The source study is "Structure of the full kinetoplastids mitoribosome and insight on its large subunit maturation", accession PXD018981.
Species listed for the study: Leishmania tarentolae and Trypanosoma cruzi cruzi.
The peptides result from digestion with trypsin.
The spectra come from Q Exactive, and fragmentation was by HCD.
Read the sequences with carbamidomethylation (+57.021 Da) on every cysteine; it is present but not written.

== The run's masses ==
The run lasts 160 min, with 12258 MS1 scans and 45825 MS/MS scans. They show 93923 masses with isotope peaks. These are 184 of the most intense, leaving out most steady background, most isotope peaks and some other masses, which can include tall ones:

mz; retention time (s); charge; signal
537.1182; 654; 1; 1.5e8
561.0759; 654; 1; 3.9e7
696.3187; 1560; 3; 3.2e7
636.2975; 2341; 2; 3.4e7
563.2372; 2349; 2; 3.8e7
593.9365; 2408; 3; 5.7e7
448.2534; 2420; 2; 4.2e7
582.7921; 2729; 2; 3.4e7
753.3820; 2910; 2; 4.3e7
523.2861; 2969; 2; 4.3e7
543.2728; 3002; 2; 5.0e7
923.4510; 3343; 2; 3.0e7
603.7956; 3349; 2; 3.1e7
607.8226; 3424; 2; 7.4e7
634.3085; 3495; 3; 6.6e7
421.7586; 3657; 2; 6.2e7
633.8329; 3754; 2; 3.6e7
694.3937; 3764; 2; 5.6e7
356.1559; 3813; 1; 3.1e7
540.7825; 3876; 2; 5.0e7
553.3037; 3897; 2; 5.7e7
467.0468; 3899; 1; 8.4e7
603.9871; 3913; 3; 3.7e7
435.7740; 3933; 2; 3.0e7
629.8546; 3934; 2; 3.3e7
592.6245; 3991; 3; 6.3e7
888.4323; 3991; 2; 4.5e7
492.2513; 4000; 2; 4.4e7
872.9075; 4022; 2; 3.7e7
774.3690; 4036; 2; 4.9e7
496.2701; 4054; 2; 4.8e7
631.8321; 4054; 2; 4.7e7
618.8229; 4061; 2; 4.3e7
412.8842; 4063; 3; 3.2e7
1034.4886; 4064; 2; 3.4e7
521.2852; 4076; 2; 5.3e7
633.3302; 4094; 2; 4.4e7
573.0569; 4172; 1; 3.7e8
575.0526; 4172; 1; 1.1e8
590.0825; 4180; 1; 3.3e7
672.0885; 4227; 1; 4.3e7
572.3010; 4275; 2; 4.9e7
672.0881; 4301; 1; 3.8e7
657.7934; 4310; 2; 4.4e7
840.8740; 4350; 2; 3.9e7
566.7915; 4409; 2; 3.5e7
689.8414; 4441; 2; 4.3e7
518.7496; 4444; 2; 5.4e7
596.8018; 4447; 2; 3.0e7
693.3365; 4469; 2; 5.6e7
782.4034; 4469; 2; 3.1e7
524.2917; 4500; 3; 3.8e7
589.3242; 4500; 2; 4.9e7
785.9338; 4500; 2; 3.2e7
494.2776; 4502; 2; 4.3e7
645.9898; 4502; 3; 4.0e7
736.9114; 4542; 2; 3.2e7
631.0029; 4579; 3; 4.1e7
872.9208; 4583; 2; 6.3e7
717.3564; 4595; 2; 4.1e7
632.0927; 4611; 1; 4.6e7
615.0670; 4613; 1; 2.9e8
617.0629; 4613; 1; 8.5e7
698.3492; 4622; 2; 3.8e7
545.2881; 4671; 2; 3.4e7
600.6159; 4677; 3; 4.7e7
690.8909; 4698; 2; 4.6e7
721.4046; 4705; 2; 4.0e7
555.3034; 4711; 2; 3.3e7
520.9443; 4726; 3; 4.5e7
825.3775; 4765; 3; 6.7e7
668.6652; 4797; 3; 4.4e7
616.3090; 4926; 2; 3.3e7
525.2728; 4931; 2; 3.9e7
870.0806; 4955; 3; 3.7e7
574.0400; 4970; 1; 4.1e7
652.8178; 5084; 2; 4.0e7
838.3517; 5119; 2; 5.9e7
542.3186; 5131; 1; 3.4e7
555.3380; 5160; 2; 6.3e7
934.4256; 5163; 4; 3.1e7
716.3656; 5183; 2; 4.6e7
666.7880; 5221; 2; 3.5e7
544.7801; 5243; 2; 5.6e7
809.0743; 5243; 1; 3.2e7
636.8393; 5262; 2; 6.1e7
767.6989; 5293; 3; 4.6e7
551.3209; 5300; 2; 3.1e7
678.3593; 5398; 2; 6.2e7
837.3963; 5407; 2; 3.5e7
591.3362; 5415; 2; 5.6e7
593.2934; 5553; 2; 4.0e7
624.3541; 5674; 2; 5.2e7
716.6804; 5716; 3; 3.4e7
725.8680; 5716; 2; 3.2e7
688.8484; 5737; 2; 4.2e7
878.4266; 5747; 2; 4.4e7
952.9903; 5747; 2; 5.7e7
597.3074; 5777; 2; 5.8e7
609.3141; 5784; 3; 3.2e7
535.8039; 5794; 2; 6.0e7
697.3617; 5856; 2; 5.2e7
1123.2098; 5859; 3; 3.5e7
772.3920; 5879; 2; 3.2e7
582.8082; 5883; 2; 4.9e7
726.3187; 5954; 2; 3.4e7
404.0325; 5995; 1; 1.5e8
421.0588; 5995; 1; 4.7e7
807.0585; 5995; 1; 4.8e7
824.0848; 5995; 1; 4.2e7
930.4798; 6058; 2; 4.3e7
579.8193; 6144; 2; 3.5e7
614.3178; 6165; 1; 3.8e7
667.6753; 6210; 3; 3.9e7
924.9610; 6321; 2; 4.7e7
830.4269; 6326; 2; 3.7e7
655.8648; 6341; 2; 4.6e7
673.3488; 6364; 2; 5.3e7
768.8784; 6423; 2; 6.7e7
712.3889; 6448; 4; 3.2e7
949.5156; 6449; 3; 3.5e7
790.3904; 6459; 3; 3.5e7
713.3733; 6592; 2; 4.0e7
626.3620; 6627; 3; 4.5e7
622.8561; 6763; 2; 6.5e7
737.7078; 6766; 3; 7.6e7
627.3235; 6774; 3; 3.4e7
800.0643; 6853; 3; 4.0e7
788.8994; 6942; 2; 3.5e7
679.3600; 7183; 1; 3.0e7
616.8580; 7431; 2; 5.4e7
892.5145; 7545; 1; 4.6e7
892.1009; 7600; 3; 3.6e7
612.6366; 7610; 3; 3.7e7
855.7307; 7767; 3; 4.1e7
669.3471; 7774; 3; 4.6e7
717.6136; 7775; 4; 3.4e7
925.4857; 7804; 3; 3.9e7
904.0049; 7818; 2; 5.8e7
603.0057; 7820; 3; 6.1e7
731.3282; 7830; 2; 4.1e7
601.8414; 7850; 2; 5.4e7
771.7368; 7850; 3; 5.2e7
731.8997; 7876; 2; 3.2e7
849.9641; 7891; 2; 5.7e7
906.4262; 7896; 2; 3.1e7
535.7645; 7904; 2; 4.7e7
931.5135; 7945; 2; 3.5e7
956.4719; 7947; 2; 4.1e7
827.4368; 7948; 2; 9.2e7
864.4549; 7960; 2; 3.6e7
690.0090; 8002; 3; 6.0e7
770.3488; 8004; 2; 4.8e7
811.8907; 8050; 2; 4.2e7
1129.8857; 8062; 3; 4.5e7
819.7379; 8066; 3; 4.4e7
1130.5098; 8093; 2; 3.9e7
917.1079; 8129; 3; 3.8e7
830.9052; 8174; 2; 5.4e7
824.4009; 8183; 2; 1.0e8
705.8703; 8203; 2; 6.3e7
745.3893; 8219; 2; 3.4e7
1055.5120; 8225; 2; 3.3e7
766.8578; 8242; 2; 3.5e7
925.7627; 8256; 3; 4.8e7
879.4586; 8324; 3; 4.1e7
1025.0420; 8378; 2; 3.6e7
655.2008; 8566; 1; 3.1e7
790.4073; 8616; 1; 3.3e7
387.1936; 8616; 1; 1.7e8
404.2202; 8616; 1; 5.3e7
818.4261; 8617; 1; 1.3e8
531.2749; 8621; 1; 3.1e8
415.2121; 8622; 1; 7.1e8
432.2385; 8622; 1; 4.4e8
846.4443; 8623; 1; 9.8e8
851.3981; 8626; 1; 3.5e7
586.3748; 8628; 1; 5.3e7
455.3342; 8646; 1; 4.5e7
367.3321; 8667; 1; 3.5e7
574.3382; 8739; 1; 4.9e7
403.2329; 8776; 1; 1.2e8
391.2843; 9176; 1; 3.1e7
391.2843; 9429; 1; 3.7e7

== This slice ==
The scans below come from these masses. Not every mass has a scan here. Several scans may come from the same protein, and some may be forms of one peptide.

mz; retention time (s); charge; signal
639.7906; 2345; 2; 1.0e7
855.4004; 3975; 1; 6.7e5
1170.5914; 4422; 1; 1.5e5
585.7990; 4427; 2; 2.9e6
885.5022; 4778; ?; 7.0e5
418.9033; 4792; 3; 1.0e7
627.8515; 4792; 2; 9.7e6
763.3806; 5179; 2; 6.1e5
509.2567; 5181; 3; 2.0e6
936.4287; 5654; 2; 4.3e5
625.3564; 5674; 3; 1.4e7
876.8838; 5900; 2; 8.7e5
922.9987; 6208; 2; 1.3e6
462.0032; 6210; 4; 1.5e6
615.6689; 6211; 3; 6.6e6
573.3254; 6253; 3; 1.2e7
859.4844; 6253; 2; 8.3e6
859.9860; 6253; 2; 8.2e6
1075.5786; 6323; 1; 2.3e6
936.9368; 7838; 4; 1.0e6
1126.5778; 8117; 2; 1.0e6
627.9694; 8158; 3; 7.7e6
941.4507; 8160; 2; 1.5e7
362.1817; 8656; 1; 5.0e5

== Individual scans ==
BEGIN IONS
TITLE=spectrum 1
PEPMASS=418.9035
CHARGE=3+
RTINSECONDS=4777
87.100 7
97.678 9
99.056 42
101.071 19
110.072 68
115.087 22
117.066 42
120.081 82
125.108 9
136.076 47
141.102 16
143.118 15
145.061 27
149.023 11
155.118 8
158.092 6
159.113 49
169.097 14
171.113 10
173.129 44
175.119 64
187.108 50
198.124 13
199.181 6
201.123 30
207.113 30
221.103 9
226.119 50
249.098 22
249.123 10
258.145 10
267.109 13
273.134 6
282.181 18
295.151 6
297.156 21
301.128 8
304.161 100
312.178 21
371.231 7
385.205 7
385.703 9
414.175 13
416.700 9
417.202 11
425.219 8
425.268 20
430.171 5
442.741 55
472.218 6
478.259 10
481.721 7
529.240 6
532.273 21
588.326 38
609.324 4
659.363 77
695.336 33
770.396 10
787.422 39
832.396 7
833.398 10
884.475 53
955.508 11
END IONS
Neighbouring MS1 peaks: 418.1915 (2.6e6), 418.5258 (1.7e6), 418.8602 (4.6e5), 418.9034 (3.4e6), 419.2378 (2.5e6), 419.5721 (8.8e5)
Annotated peaks: y1 (175.12) | y2 (312.18) | y4 (588.33) | y5 (659.36) | y6 (787.42) | y7 (884.48) | y7^2+ (442.74) | y8 (955.51) | y8^2+ (478.26) | b2 (201.12) | b4 (371.23) | y1-17 (158.09) | y2-17 (295.15) | y6-17 (770.40) | y6-17^2+ (385.70) | b3-18 (282.18) | a2 (173.13) | internal AP-28 (141.10) | internal VA-28 (143.12) | internal SV-28 (159.11) | internal AP (169.10) | internal VA (171.11) | internal SV (187.11) | internal PQ-28 (198.12) | internal PQ (226.12) | internal SVA (258.15) | internal APQ (297.16) | immonium Q (101.07) | immonium H (110.07) | immonium Y (136.08)
Proposed peptide: LSVAPQAYLHR (0.99)
From: TRUD domain-containing protein (LtaPh_1112700, A0A640KAZ6)

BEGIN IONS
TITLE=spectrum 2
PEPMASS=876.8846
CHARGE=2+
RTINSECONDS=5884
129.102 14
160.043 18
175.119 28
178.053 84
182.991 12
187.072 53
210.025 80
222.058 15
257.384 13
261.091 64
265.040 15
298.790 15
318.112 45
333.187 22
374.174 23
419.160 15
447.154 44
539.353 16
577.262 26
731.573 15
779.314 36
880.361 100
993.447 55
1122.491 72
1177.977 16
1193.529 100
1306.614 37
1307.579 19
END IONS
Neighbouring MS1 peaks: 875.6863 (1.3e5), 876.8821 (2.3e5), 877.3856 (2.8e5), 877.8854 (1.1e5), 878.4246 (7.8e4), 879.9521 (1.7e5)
Annotated peaks: y1 (175.12) | y3 (333.19) | y5 (577.26) | y7 (779.31) | y8 (880.36) | y9 (993.45) | y10 (1122.49) | y11 (1193.53) | y12 (1306.61) | b2 (187.07) | b3 (318.11) | b4 (447.15) | a4 (419.16) | internal EM (261.09) | internal MEI (374.17)
Proposed peptide: GEMEIAEITSDEDASR (0.99)
From: TRUD domain-containing protein (LtaPh_1112700, A0A640KAZ6)

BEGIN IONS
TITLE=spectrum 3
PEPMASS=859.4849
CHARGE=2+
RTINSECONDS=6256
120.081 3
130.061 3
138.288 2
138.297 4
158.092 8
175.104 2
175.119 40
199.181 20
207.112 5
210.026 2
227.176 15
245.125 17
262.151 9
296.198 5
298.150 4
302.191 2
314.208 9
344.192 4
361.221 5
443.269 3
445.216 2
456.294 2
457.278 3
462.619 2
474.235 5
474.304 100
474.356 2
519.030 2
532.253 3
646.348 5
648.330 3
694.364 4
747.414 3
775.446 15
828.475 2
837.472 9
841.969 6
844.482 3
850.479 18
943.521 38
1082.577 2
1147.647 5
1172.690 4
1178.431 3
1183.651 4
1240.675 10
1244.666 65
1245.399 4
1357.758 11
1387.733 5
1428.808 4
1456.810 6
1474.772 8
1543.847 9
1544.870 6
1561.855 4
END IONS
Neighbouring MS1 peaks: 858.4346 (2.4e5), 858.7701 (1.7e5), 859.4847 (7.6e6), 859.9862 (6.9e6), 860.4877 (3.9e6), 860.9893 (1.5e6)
Annotated peaks: y1 (175.12) | y2 (262.15) | y3 (361.22) | y4 (474.30) | y6 (646.35) | y9 (943.52) | b2 (227.18) | b3 (314.21) | b7 (775.45) | b12 (1244.67) | b13 (1357.76) | b14 (1456.81) | b15 (1543.85) | y1-17 (158.09) | y2-17 (245.13) | y3-17 (344.19) | y4-18 (456.29) | y4-17 (457.28) | y11-17 (1183.65) | y12-17 (1240.68) | y13-17 (1387.73) | y13-17^2+ (694.36) | y14-17 (1474.77) | b3-18 (296.20) | b4-18 (443.27) | a2 (199.18) | parent-18^2+ (850.48) | immonium F (120.08)
Proposed peptide: LLSFGTRPVTGDLVSR (0.99)
From: TRUD domain-containing protein (LtaPh_1112700, A0A640KAZ6)

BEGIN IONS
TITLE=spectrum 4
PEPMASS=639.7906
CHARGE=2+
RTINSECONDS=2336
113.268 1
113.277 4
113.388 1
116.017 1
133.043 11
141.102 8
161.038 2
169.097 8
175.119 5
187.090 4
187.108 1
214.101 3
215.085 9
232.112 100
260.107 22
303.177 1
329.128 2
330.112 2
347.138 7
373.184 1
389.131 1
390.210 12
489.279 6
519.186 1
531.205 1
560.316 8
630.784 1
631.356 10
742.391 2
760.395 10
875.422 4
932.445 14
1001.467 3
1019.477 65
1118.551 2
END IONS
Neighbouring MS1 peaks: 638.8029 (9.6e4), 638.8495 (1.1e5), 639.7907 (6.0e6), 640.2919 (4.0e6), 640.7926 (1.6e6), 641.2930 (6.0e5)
Annotated peaks: y1 (175.12) | y2 (303.18) | y3 (390.21) | y4 (489.28) | y5 (560.32) | y6 (631.36) | y7 (760.40) | y8 (875.42) | y9 (932.45) | y10 (1019.48) | y11 (1118.55) | b2 (260.11) | b3 (347.14) | b5 (519.19) | y3-17 (373.18) | y7-18 (742.39) | y10-18 (1001.47) | b3-18 (329.13) | a1 (133.04) | a2 (232.11) | parent-18^2+ (630.78) | internal VS-18 (169.10) | internal VS (187.11) | internal SGDE (389.13)
Proposed peptide: CVSGDEAAVSQR (0.99)
From: TRUD domain-containing protein (LtaPh_1112700, A0A640KAZ6)

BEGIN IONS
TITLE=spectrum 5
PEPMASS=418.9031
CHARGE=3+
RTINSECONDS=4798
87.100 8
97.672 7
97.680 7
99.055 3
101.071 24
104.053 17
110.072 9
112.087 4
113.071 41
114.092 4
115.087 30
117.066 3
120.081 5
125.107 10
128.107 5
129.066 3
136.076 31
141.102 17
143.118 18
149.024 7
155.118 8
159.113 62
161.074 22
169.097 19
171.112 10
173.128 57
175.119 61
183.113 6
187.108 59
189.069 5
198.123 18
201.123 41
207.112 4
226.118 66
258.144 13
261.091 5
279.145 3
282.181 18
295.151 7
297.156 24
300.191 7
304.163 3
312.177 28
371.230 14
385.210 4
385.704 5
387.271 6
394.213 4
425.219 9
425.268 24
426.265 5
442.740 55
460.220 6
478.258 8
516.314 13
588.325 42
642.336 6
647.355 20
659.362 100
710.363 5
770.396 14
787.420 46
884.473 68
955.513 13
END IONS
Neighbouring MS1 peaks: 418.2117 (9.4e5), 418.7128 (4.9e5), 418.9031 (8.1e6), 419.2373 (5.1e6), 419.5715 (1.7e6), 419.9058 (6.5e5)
Same precursor as scan 1 and at about the same time. Recurring here: that scan's y2, y4, y5, y6, y7, y7^2+, y8 and y8^2+.
Annotated peaks: y1 (175.12) | y2 (312.18) | y4 (588.33) | y5 (659.36) | y6 (787.42) | y6^2+ (394.21) | y7 (884.47) | y7^2+ (442.74) | y8 (955.51) | y8^2+ (478.26) | b2 (201.12) | b3 (300.19) | b4 (371.23) | y2-17 (295.15) | y5-17 (642.34) | y6-17 (770.40) | y6-17^2+ (385.70) | b2-18 (183.11) | b3-18 (282.18) | a2 (173.13) | internal AP-28 (141.10) | internal VA-28 (143.12) | internal SV-28 (159.11) | internal AP (169.10) | internal VA (171.11) | internal SV (187.11) | internal PQ-28 (198.12) | internal PQ (226.12) | internal SVA (258.14) | internal APQ (297.16) | internal PQAY (460.22) | internal PQAYLH (710.36) | immonium Q (101.07) | immonium H (110.07) | immonium R-17 (112.09) | immonium Y (136.08)
Proposed peptide: LSVAPQAYLHR (0.99)
From: TRUD domain-containing protein (LtaPh_1112700, A0A640KAZ6)

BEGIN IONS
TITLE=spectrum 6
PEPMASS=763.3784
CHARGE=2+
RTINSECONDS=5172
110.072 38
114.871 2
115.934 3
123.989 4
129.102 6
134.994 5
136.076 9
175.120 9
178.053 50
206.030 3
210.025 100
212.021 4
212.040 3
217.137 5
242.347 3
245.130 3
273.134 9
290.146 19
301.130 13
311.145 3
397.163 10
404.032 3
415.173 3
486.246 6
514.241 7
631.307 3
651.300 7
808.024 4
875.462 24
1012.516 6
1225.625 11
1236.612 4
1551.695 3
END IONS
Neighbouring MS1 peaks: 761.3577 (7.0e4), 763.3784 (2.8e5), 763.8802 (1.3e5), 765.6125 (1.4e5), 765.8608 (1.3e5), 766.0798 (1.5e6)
Annotated peaks: y1 (175.12) | y2 (290.15) | y7 (875.46) | y8 (1012.52) | y10 (1225.63) | b2 (301.13) | b3 (415.17) | b4 (514.24) | b5 (651.30) | b10 (1236.61) | b3-18 (397.16) | a2 (273.13) | a4 (486.25) | immonium H (110.07) | immonium Y (136.08)
Proposed peptide: HYNVHPLIFDDR (0.99)
From: TRUD domain-containing protein (LtaPh_1112700, A0A640KAZ6)

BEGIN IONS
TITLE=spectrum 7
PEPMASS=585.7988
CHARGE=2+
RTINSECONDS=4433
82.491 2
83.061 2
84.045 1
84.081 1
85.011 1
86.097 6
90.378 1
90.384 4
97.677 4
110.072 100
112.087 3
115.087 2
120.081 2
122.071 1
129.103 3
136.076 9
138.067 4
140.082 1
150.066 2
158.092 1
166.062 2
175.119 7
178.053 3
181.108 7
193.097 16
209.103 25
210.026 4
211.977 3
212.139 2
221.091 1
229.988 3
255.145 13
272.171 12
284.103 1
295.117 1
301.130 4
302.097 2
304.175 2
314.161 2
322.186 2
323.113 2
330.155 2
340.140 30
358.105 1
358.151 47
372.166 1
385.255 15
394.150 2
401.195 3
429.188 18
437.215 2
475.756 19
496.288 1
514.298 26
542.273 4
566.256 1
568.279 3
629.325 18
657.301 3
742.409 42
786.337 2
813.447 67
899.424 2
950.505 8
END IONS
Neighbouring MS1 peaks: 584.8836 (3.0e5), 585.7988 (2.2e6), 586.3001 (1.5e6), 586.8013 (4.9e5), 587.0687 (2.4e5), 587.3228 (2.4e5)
Annotated peaks: y1 (175.12) | y2 (272.17) | y3 (385.26) | y4 (514.30) | y5 (629.33) | y6 (742.41) | y7 (813.45) | y8 (950.51) | y8^2+ (475.76) | b2 (221.09) | b3 (358.15) | b4 (429.19) | b5 (542.27) | b6 (657.30) | b7 (786.34) | b8 (899.42) | y1-17 (158.09) | y2-17 (255.15) | y4-18 (496.29) | b3-18 (340.14) | a2 (193.10) | a3 (330.16) | a4 (401.20) | internal HA-28 (181.11) | internal HA (209.10) | internal YH (301.13) | internal HAL (322.19) | internal YHA (372.17) | internal HALD (437.22) | immonium E-18 (84.05) | immonium L/I (86.10) | immonium H (110.07) | immonium R-17 (112.09) | immonium Y (136.08)
Proposed peptide: GYHALDELPR (0.99)
From: TRUD domain-containing protein (LtaPh_1112700, A0A640KAZ6)

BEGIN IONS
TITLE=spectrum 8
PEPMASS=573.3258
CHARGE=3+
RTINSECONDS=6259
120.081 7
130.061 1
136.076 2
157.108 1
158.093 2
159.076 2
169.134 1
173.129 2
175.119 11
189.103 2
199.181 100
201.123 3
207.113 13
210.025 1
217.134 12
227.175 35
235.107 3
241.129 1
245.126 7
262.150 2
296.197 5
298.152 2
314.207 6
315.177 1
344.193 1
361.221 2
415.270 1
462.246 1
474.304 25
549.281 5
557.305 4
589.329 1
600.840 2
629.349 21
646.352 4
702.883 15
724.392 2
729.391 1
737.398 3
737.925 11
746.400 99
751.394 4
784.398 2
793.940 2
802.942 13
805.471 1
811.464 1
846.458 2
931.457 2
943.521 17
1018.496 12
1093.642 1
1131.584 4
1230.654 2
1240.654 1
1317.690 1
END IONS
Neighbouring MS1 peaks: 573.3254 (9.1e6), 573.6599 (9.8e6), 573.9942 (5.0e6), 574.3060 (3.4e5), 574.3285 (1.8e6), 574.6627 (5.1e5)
The same neutral mass as scan 3, at another charge and at about the same time. Shared peaks include scan 3's b2, b3, y1, y2, y3, y4, y6 and y9.
Annotated peaks: y1 (175.12) | y2 (262.15) | y3 (361.22) | y4 (474.30) | y5 (589.33) | y6 (646.35) | y9 (943.52) | y11^2+ (600.84) | y12^2+ (629.35) | y13^2+ (702.88) | y14^2+ (746.40) | y15^2+ (802.94) | b2 (227.18) | b3 (314.21) | y1-18 (157.11) | y1-17 (158.09) | y2-17 (245.13) | y3-17 (344.19) | y7-18 (729.39) | y12-17 (1240.65) | y14-18^2+ (737.40) | y15-18^2+ (793.94) | b3-18 (296.20) | a2 (199.18) | internal GT (159.08) | internal LS-28 (173.13) | internal LS (201.12) | internal SF-28 (207.11) | internal SF (235.11) | internal GTR (315.18) | internal FGTR (462.25) | immonium F (120.08)
Proposed peptide: LLSFGTRPVTGDLVSR (0.99)
From: TRUD domain-containing protein (LtaPh_1112700, A0A640KAZ6)

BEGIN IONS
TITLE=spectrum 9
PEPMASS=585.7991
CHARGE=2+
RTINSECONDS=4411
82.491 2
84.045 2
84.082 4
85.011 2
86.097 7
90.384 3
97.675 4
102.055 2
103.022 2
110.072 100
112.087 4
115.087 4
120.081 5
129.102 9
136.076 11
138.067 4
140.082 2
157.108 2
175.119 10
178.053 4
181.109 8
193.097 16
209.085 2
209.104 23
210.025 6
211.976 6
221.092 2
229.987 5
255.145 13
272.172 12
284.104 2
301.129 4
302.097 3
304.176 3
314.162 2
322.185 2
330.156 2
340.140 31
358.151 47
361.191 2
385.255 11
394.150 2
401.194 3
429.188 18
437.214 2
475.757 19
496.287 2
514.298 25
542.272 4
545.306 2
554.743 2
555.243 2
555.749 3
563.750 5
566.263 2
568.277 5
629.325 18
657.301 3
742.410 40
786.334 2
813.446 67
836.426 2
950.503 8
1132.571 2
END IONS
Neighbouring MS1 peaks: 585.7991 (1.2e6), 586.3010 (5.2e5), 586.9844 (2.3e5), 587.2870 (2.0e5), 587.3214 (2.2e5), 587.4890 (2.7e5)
Same precursor as scan 7 and at about the same time. The peaks in common include scan 7's y2, y3, y4, y5, y6, y7, y8 and y8^2+.
Annotated peaks: y1 (175.12) | y2 (272.17) | y3 (385.26) | y4 (514.30) | y5 (629.33) | y6 (742.41) | y7 (813.45) | y8 (950.50) | y8^2+ (475.76) | b2 (221.09) | b3 (358.15) | b4 (429.19) | b5 (542.27) | b6 (657.30) | y1-18 (157.11) | y2-17 (255.15) | y4-18 (496.29) | b3-18 (340.14) | a2 (193.10) | a3 (330.16) | a4 (401.19) | internal HA-28 (181.11) | internal HA (209.10) | internal YH (301.13) | internal HAL (322.19) | internal HALD (437.21) | immonium E-18 (84.05) | immonium L/I (86.10) | immonium E (102.06) | immonium H (110.07) | immonium R-17 (112.09) | immonium Y (136.08)
Proposed peptide: GYHALDELPR (0.99)
From: TRUD domain-containing protein (LtaPh_1112700, A0A640KAZ6)

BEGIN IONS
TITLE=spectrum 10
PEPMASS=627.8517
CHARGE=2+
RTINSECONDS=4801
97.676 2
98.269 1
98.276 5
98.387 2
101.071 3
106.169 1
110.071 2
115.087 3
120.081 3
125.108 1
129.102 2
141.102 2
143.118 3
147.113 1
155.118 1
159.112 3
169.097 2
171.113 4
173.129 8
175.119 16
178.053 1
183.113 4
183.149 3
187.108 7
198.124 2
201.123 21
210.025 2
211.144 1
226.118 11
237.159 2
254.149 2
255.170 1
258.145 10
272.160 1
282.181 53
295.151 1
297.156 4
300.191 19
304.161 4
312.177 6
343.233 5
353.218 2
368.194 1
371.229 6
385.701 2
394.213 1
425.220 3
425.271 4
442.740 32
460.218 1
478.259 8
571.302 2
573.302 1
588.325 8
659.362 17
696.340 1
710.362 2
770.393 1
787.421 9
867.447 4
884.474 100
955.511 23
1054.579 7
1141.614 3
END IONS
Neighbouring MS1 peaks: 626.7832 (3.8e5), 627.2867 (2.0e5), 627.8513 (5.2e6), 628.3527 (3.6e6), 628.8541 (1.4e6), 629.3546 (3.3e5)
Same neutral mass as scan 1, at another charge and at about the same time. Shared peaks include scan 1's y2, y4, y5, y6, y7, y7^2+, y8 and y8^2+.
Annotated peaks: y1 (175.12) | y2 (312.18) | y4 (588.33) | y5 (659.36) | y6 (787.42) | y6^2+ (394.21) | y7 (884.47) | y7^2+ (442.74) | y8 (955.51) | y8^2+ (478.26) | y9 (1054.58) | y10 (1141.61) | b2 (201.12) | b3 (300.19) | b4 (371.23) | y2-17 (295.15) | y6-17 (770.39) | y6-17^2+ (385.70) | y7-17 (867.45) | b2-18 (183.11) | b3-18 (282.18) | b4-18 (353.22) | a2 (173.13) | a4 (343.23) | internal AP-28 (141.10) | internal VA-28 (143.12) | internal SV-28 (159.11) | internal AP (169.10) | internal VA (171.11) | internal SV (187.11) | internal PQ-28 (198.12) | internal PQ (226.12) | internal SVA (258.15) | internal APQ (297.16) | internal APQA (368.19) | internal PQAY (460.22) | internal PQAYL (573.30) | internal PQAYLH (710.36) | immonium Q (101.07) | immonium H (110.07)
Proposed peptide: LSVAPQAYLHR (0.99)
From: TRUD domain-containing protein (LtaPh_1112700, A0A640KAZ6)

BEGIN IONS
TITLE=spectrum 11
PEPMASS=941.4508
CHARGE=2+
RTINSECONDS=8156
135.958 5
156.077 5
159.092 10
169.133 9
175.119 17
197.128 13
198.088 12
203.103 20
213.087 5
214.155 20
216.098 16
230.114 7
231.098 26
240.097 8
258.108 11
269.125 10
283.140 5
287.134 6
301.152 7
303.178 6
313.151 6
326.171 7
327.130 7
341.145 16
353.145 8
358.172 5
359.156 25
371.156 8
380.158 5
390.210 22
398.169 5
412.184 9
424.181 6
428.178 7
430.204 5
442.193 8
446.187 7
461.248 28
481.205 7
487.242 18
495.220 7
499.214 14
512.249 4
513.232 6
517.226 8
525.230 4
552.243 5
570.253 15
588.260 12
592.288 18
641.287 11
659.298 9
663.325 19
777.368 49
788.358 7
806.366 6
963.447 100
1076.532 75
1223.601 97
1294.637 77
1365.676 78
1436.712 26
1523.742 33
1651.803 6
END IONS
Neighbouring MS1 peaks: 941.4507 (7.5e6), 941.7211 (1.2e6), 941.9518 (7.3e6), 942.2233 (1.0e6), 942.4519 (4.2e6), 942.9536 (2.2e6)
Annotated peaks: y1 (175.12) | y2 (303.18) | y3 (390.21) | y4 (461.25) | y5 (592.29) | y6 (663.33) | y7 (777.37) | y8 (963.45) | y9 (1076.53) | y10 (1223.60) | y11 (1294.64) | y12 (1365.68) | y13 (1436.71) | y14 (1523.74) | y15 (1651.80) | b2 (231.10) | b3 (359.16) | b4 (446.19) | b5 (517.23) | b6 (588.26) | b7 (659.30) | b8 (806.37) | b2-18 (213.09) | b3-18 (341.15) | b4-18 (428.18) | b5-18 (499.21) | b6-18 (570.25) | b7-18 (641.29) | b8-18 (788.36) | a2 (203.10) | internal QS-18 (198.09) | internal QS (216.10) | internal SAA (230.11) | internal EQ-18 (240.10) | internal EQ (258.11) | internal QSA-18 (269.13) | internal QSA (287.13) | internal SAAA (301.15) | internal QSAA (358.17) | immonium W (159.09)
Proposed peptide: TEQSAAAFLWNAMASQR (0.99)
From: TRUD domain-containing protein (LtaPh_1112700, A0A640KAZ6)

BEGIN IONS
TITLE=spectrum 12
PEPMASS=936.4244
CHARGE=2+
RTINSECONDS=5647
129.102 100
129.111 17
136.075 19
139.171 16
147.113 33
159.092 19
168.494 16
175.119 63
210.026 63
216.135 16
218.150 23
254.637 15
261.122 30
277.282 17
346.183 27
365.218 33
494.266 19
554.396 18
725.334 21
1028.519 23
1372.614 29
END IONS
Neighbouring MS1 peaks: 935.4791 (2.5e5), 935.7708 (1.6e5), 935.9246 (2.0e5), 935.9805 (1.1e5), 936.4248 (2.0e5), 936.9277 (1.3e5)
Annotated peaks: y1 (147.11) | y2 (218.15) | y3 (365.22) | y4 (494.27) | y6 (725.33) | y12 (1372.61) | b2 (261.12) | y1-18 (129.10) | immonium Y (136.08)
Proposed peptide: YPTHSVNEAFCAEFAK with an M+1 precursor (0.90)
From: TRUD domain-containing protein (LtaPh_1112700, A0A640KAZ6)

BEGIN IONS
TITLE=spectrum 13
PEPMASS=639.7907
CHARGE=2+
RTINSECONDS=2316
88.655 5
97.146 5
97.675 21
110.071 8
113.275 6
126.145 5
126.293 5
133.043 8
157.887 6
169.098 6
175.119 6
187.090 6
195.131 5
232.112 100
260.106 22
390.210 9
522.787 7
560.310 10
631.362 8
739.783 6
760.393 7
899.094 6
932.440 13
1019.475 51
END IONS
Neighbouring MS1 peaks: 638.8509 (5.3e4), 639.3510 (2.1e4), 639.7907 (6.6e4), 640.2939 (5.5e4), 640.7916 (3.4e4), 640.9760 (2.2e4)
Same precursor as scan 4 and at about the same time. Recurring here: scan 4's b2, y1, y3, y5, y7, y9 and y10.
Annotated peaks: y1 (175.12) | y3 (390.21) | y5 (560.31) | y7 (760.39) | y9 (932.44) | y10 (1019.48) | b2 (260.11) | a1 (133.04) | a2 (232.11)
Proposed peptide: CVSGDEAAVSQR (0.99)
From: TRUD domain-containing protein (LtaPh_1112700, A0A640KAZ6)

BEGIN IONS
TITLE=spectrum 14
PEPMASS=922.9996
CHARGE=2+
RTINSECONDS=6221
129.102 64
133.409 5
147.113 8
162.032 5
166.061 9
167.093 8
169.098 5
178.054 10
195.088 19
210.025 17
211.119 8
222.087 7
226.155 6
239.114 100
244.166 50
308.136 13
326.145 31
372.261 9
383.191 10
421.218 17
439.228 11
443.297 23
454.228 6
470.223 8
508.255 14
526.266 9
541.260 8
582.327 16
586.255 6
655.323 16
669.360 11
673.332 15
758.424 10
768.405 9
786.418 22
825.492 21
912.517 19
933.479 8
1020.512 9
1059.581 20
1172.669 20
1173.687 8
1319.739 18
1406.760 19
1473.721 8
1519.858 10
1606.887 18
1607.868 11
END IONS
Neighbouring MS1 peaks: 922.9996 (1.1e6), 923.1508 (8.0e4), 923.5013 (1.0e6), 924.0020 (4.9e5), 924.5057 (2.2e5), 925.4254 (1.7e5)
Annotated peaks: y1 (147.11) | y2 (244.17) | y3 (372.26) | y4 (443.30) | y8 (825.49) | y9 (912.52) | y10 (1059.58) | y11 (1172.67) | y12 (1319.74) | y13 (1406.76) | y14 (1519.86) | y15 (1606.89) | b2 (239.11) | b3 (326.15) | b4 (439.23) | b5 (526.27) | b6 (673.33) | b7 (786.42) | b8 (933.48) | b9 (1020.51) | b14 (1473.72) | y1-18 (129.10) | y2-18 (226.16) | b3-18 (308.14) | b4-18 (421.22) | b5-18 (508.26) | b6-18 (655.32) | b7-18 (768.41) | a2 (211.12) | a7 (758.42) | internal PA (169.10) | internal PAVD (383.19) | internal PAVDA (454.23) | internal PAVDAK (582.33)
Proposed peptide: THSLSFLFSPAVDAKPK (0.99)
From: TRUD domain-containing protein (LtaPh_1112700, A0A640KAZ6)

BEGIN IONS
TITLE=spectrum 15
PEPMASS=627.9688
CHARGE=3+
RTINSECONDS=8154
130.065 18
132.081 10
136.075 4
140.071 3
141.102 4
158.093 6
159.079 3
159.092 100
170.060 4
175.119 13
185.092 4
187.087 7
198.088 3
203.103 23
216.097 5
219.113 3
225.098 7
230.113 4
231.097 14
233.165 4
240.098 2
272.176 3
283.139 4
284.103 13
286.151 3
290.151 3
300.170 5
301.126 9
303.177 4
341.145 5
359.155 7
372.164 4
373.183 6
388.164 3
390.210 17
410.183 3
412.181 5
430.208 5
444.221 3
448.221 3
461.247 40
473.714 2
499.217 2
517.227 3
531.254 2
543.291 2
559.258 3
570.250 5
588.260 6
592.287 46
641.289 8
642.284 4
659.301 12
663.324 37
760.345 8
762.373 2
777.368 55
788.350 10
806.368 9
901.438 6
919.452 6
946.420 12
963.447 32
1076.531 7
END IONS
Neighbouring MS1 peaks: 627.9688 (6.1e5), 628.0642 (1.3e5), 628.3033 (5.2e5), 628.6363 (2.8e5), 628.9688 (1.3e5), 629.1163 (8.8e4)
The same neutral mass as scan 11, at another charge and at about the same time. Recurring here: that scan's y2, y3, y4, y5, y6, y7, y8 and y9.
Annotated peaks: y1 (175.12) | y2 (303.18) | y3 (390.21) | y4 (461.25) | y5 (592.29) | y6 (663.32) | y7 (777.37) | y8 (963.45) | y9 (1076.53) | y14^2+ (762.37) | b2 (231.10) | b3 (359.16) | b5 (517.23) | b6 (588.26) | b7 (659.30) | b8 (806.37) | b9 (919.45) | y1-17 (158.09) | y2-17 (286.15) | y3-17 (373.18) | y4-17 (444.22) | y7-17 (760.35) | y8-17 (946.42) | y8-17^2+ (473.71) | b3-18 (341.15) | b5-18 (499.22) | b6-18 (570.25) | b7-18 (641.29) | b8-18 (788.35) | b9-18 (901.44) | a2 (203.10) | internal QS-18 (198.09) | internal QS (216.10) | internal AF (219.11) | internal SAA (230.11) | internal LW-28 (272.18) | internal AAF (290.15) | internal LW (300.17) | internal WNA (372.16) | internal NAMA (388.16) | immonium W (159.09)
Proposed peptide: TEQSAAAFLWNAMASQR (0.99)
From: TRUD domain-containing protein (LtaPh_1112700, A0A640KAZ6)

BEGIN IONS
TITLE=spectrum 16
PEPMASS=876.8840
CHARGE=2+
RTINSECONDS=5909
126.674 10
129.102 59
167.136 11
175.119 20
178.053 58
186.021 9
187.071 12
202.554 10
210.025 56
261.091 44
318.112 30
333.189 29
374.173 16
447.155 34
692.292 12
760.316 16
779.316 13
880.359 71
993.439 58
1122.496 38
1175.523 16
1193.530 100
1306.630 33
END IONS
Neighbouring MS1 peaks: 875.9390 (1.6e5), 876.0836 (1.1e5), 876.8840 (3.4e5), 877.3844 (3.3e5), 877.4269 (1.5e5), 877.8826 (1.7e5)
The same precursor as scan 2 and at about the same time. The peaks in common include that scan's y1, y3, y7, y8, y9, y10, y11 and y12.
Annotated peaks: y1 (175.12) | y3 (333.19) | y6 (692.29) | y7 (779.32) | y8 (880.36) | y9 (993.44) | y10 (1122.50) | y11 (1193.53) | y12 (1306.63) | b2 (187.07) | b3 (318.11) | b4 (447.16) | b7 (760.32) | y11-18 (1175.52) | internal EM (261.09) | internal MEI (374.17)
Proposed peptide: GEMEIAEITSDEDASR (0.99)
From: TRUD domain-containing protein (LtaPh_1112700, A0A640KAZ6)

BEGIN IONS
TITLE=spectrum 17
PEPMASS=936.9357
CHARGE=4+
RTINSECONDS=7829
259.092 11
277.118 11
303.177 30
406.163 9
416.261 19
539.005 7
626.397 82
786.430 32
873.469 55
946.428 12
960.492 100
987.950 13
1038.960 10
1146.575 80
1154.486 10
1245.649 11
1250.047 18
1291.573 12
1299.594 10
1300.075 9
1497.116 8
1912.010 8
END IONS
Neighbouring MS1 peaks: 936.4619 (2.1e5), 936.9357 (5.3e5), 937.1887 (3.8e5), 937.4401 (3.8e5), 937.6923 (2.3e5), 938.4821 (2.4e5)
Annotated peaks: y2 (303.18) | y3 (416.26) | y5 (626.40) | y6 (786.43) | y7 (873.47) | y8 (960.49) | y9 (1146.58) | y10 (1245.65) | b9 (1154.49) | b10 (1291.57) | b16^2+ (946.43) | b21^2+ (1250.05) | b22^2+ (1299.59) | b17-18^2+ (987.95) | b18-17^2+ (1038.96) | internal EE (259.09) | internal FE (277.12) | internal FEE (406.16)
Proposed peptide: LHCYHLSQDHPSDVTTTTFEEVWSSCPIIQR with an M+1 precursor (0.90)
From: TRUD domain-containing protein (LtaPh_1112700, A0A640KAZ6)

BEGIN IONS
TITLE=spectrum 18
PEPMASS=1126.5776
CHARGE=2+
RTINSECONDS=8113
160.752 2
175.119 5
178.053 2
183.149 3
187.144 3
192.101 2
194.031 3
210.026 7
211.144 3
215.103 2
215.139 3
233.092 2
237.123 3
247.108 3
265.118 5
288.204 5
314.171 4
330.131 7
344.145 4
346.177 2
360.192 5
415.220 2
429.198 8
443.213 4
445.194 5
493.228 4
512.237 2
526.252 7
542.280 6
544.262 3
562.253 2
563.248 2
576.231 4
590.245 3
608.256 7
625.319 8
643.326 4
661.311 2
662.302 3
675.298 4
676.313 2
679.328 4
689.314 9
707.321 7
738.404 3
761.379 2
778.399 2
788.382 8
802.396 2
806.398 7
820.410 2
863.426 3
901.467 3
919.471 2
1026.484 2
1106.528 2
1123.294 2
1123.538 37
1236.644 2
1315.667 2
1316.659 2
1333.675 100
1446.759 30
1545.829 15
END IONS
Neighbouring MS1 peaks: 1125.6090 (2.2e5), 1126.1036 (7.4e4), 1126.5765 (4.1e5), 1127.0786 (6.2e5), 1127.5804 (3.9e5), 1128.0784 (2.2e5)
Annotated peaks: y1 (175.12) | y2 (288.20) | y9 (863.43) | y10 (1026.48) | y11 (1123.54) | y13 (1333.68) | y15 (1545.83) | b2 (265.12) | b4 (493.23) | b5 (608.26) | b6 (707.32) | b7 (806.40) | b8 (919.47) | b13 (1446.76) | y13-18 (1315.67) | y13-17 (1316.66) | b2-18 (247.11) | b3-18 (360.19) | b5-18 (590.25) | b6-18 (689.31) | b7-18 (788.38) | b8-18 (901.47) | a2 (237.12) | a6 (679.33) | a7 (778.40) | internal LP-28 (183.15) | internal TI-28 (187.14) | internal LP (211.14) | internal DV (215.10) | internal TI (215.14) | internal DVV (314.17) | internal DDV (330.13) | internal IDD (344.15) | internal DDVV (429.20) | internal IDDV (443.21) | internal TIDD (445.19) | internal PYGGTS (563.25)
Proposed peptide: YTIDDVVLPIPYGGTSGSELR (0.99)
From: TRUD domain-containing protein (LtaPh_1112700, A0A640KAZ6)

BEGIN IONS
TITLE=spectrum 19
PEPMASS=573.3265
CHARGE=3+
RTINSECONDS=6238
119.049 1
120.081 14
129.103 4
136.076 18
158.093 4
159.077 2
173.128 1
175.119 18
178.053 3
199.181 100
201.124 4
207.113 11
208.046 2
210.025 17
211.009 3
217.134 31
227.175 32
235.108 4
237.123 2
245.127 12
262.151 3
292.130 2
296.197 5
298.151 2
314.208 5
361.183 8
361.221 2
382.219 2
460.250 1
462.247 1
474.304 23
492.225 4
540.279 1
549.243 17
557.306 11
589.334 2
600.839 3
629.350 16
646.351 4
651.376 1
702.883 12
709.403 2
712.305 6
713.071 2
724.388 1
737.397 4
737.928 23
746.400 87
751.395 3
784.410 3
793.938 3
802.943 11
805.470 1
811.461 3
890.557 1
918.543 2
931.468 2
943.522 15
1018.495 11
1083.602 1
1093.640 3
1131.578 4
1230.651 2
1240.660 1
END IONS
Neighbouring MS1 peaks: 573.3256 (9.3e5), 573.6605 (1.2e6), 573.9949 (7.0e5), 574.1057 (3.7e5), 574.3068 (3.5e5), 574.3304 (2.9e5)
Same precursor as scan 8 and at about the same time. Shared peaks include scan 8's y5, y6, y9, y11^2+, y12^2+, y13^2+, y14^2+ and y15^2+.
Annotated peaks: y1 (175.12) | y2 (262.15) | y3 (361.22) | y4 (474.30) | y5 (589.33) | y6 (646.35) | y9 (943.52) | y11^2+ (600.84) | y12^2+ (629.35) | y13^2+ (702.88) | y14^2+ (746.40) | y15^2+ (802.94) | b2 (227.18) | b3 (314.21) | y1-17 (158.09) | y2-17 (245.13) | y12-17 (1240.66) | y14-18^2+ (737.40) | y15-18^2+ (793.94) | b3-18 (296.20) | a2 (199.18) | internal GT (159.08) | internal LS-28 (173.13) | internal LS (201.12) | internal SF-28 (207.11) | internal SF (235.11) | internal SFG (292.13) | internal FGTR (462.25) | immonium F (120.08)
Proposed peptide: LLSFGTRPVTGDLVSR (0.99)
From: TRUD domain-containing protein (LtaPh_1112700, A0A640KAZ6)

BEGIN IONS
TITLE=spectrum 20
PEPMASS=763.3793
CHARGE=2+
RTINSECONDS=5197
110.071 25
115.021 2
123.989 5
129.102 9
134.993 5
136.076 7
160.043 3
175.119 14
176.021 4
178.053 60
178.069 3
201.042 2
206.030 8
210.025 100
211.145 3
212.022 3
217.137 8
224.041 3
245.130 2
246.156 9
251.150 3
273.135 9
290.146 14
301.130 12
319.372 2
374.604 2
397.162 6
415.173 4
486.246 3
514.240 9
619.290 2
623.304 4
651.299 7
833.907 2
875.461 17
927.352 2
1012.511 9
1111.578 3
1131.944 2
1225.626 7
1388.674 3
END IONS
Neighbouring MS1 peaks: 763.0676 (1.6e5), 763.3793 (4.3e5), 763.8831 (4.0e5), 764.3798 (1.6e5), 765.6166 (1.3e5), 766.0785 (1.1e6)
Same precursor as scan 6 and at about the same time. Recurring here: scan 6's b3, b4, b5, y1, y2, y7, y8 and y10.
Annotated peaks: y1 (175.12) | y2 (290.15) | y7 (875.46) | y8 (1012.51) | y9 (1111.58) | y10 (1225.63) | y11 (1388.67) | b2 (301.13) | b3 (415.17) | b4 (514.24) | b5 (651.30) | b3-18 (397.16) | a2 (273.14) | a4 (486.25) | a5 (623.30) | immonium H (110.07) | immonium Y (136.08)
Proposed peptide: HYNVHPLIFDDR (0.99)
From: TRUD domain-containing protein (LtaPh_1112700, A0A640KAZ6)

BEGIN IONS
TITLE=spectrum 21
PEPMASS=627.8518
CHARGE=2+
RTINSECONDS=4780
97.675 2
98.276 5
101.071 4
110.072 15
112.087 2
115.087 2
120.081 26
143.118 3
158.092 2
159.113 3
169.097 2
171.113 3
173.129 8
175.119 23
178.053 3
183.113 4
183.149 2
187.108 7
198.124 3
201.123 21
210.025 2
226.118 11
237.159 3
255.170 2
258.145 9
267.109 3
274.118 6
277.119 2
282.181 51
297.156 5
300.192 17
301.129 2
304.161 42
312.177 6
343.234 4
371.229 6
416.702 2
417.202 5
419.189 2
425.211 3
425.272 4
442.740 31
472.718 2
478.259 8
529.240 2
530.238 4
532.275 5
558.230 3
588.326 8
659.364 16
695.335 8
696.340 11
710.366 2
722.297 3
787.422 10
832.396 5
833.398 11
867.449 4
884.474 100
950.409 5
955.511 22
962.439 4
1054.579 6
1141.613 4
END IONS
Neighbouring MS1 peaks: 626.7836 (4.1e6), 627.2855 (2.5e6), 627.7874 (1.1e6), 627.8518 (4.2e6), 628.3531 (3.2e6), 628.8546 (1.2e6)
Same precursor as scan 10 and at about the same time. Recurring here: that scan's y5, y6, y7, y7^2+, y8, y8^2+, y9 and y10.
Annotated peaks: y1 (175.12) | y2 (312.18) | y4 (588.33) | y5 (659.36) | y6 (787.42) | y7 (884.47) | y7^2+ (442.74) | y8 (955.51) | y8^2+ (478.26) | y9 (1054.58) | y10 (1141.61) | b2 (201.12) | b3 (300.19) | b4 (371.23) | y1-17 (158.09) | y7-17 (867.45) | b2-18 (183.11) | b3-18 (282.18) | a2 (173.13) | a4 (343.23) | internal VA-28 (143.12) | internal SV-28 (159.11) | internal AP (169.10) | internal VA (171.11) | internal SV (187.11) | internal PQ-28 (198.12) | internal PQ (226.12) | internal SVA (258.15) | internal APQ (297.16) | internal PQAYLH (710.37) | immonium Q (101.07) | immonium H (110.07) | immonium R-17 (112.09)
Proposed peptide: LSVAPQAYLHR (0.99)
From: TRUD domain-containing protein (LtaPh_1112700, A0A640KAZ6)
Probably mixed in: GSFEHYLDER (2+, m/z 626.78): y2 (304.16) | y3 (419.19) | y4 (532.28) | b5 (558.23) | y5 (695.34) | y6 (832.40)

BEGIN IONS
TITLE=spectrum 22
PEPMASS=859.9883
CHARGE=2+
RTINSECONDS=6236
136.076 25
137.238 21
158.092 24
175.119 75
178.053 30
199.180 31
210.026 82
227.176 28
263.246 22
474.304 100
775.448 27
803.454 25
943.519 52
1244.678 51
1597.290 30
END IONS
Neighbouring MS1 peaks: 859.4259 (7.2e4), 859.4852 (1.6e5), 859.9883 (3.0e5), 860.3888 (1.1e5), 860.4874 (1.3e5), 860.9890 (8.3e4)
Annotated peaks: y1 (175.12) | y4 (474.30) | y9 (943.52) | b2 (227.18) | b7 (775.45) | y1-17 (158.09) | a2 (199.18)
Proposed peptide: LLSFGTRPVTGDLVSR with an M+1 precursor (0.90)
From: TRUD domain-containing protein (LtaPh_1112700, A0A640KAZ6)

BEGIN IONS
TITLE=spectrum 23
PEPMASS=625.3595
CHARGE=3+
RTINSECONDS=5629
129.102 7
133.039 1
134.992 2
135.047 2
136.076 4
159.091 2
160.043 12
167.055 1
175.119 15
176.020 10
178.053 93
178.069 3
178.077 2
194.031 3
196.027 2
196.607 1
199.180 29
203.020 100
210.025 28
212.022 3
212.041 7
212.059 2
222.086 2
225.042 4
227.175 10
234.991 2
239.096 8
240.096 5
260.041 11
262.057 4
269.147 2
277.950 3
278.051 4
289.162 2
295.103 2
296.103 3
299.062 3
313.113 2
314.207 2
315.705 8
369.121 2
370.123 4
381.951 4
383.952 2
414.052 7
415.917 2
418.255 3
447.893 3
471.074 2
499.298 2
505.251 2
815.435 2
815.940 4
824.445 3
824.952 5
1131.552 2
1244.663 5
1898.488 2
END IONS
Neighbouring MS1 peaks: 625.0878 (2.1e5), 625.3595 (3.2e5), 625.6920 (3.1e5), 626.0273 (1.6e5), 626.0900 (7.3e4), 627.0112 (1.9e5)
Against scan 19, the neutral mass is about 156.10 Da heavier. Shared peaks include scan 19's b2, b3 and y1. Moved by the same mass, divided by the ion's charge: that scan's y2 to 418.26 (y3 here), y14^2+ to 824.45 (y15^2+ here).
Annotated peaks: y1 (175.12) | y3 (418.26) | y5^2+ (315.71) | y15^2+ (824.45) | b2 (227.18) | b3 (314.21) | b12 (1244.66) | y15-17^2+ (815.94) | a2 (199.18) | y15^2+ isotope (824.95)
Proposed peptide: LLSFGTRPVTGDLVSRR (0.90)
From: TRUD domain-containing protein (LtaPh_1112700, A0A640KAZ6)

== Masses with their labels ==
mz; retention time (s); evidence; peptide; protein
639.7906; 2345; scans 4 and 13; CVSGDEAAVSQR; TRUD domain-containing protein (A0A640KAZ6)
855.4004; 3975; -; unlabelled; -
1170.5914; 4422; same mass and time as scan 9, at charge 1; GYHALDELPR; TRUD domain-containing protein (A0A640KAZ6)
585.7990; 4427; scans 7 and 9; GYHALDELPR; TRUD domain-containing protein (A0A640KAZ6)
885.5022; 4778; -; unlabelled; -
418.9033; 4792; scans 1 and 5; LSVAPQAYLHR; TRUD domain-containing protein (A0A640KAZ6)
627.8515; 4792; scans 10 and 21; LSVAPQAYLHR; TRUD domain-containing protein (A0A640KAZ6)
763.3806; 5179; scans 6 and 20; HYNVHPLIFDDR; TRUD domain-containing protein (A0A640KAZ6)
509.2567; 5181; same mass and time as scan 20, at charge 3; HYNVHPLIFDDR; TRUD domain-containing protein (A0A640KAZ6)
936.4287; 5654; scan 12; YPTHSVNEAFCAEFAK with an M+1 precursor; TRUD domain-containing protein (A0A640KAZ6)
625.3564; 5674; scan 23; LLSFGTRPVTGDLVSRR; TRUD domain-containing protein (A0A640KAZ6)
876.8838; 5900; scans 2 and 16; GEMEIAEITSDEDASR; TRUD domain-containing protein (A0A640KAZ6)
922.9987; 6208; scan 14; THSLSFLFSPAVDAKPK; TRUD domain-containing protein (A0A640KAZ6)
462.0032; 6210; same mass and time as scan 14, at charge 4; THSLSFLFSPAVDAKPK; TRUD domain-containing protein (A0A640KAZ6)
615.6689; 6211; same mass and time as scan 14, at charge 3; THSLSFLFSPAVDAKPK; TRUD domain-containing protein (A0A640KAZ6)
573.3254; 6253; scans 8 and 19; LLSFGTRPVTGDLVSR; TRUD domain-containing protein (A0A640KAZ6)
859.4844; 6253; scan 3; LLSFGTRPVTGDLVSR; TRUD domain-containing protein (A0A640KAZ6)
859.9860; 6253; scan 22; LLSFGTRPVTGDLVSR with an M+1 precursor; TRUD domain-containing protein (A0A640KAZ6)
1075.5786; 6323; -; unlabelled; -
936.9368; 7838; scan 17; LHCYHLSQDHPSDVTTTTFEEVWSSCPIIQR with an M+1 precursor; TRUD domain-containing protein (A0A640KAZ6)
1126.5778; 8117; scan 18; YTIDDVVLPIPYGGTSGSELR; TRUD domain-containing protein (A0A640KAZ6)
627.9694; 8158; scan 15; TEQSAAAFLWNAMASQR; TRUD domain-containing protein (A0A640KAZ6)
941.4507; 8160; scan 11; TEQSAAAFLWNAMASQR; TRUD domain-containing protein (A0A640KAZ6)
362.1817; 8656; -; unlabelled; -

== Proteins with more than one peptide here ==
- Scans 1, 2, 3, 4, 5, 6, 7, 8, 9, 10, 11, 12, 13, 14, 15, 16, 17, 18, 19, 20, 21, 22 and 23: 12 peptides of TRUD domain-containing protein (LtaPh_1112700, A0A640KAZ6). These scans cover residues 217-249, 254-265, 362-426 and 430-499 of its 618 residues.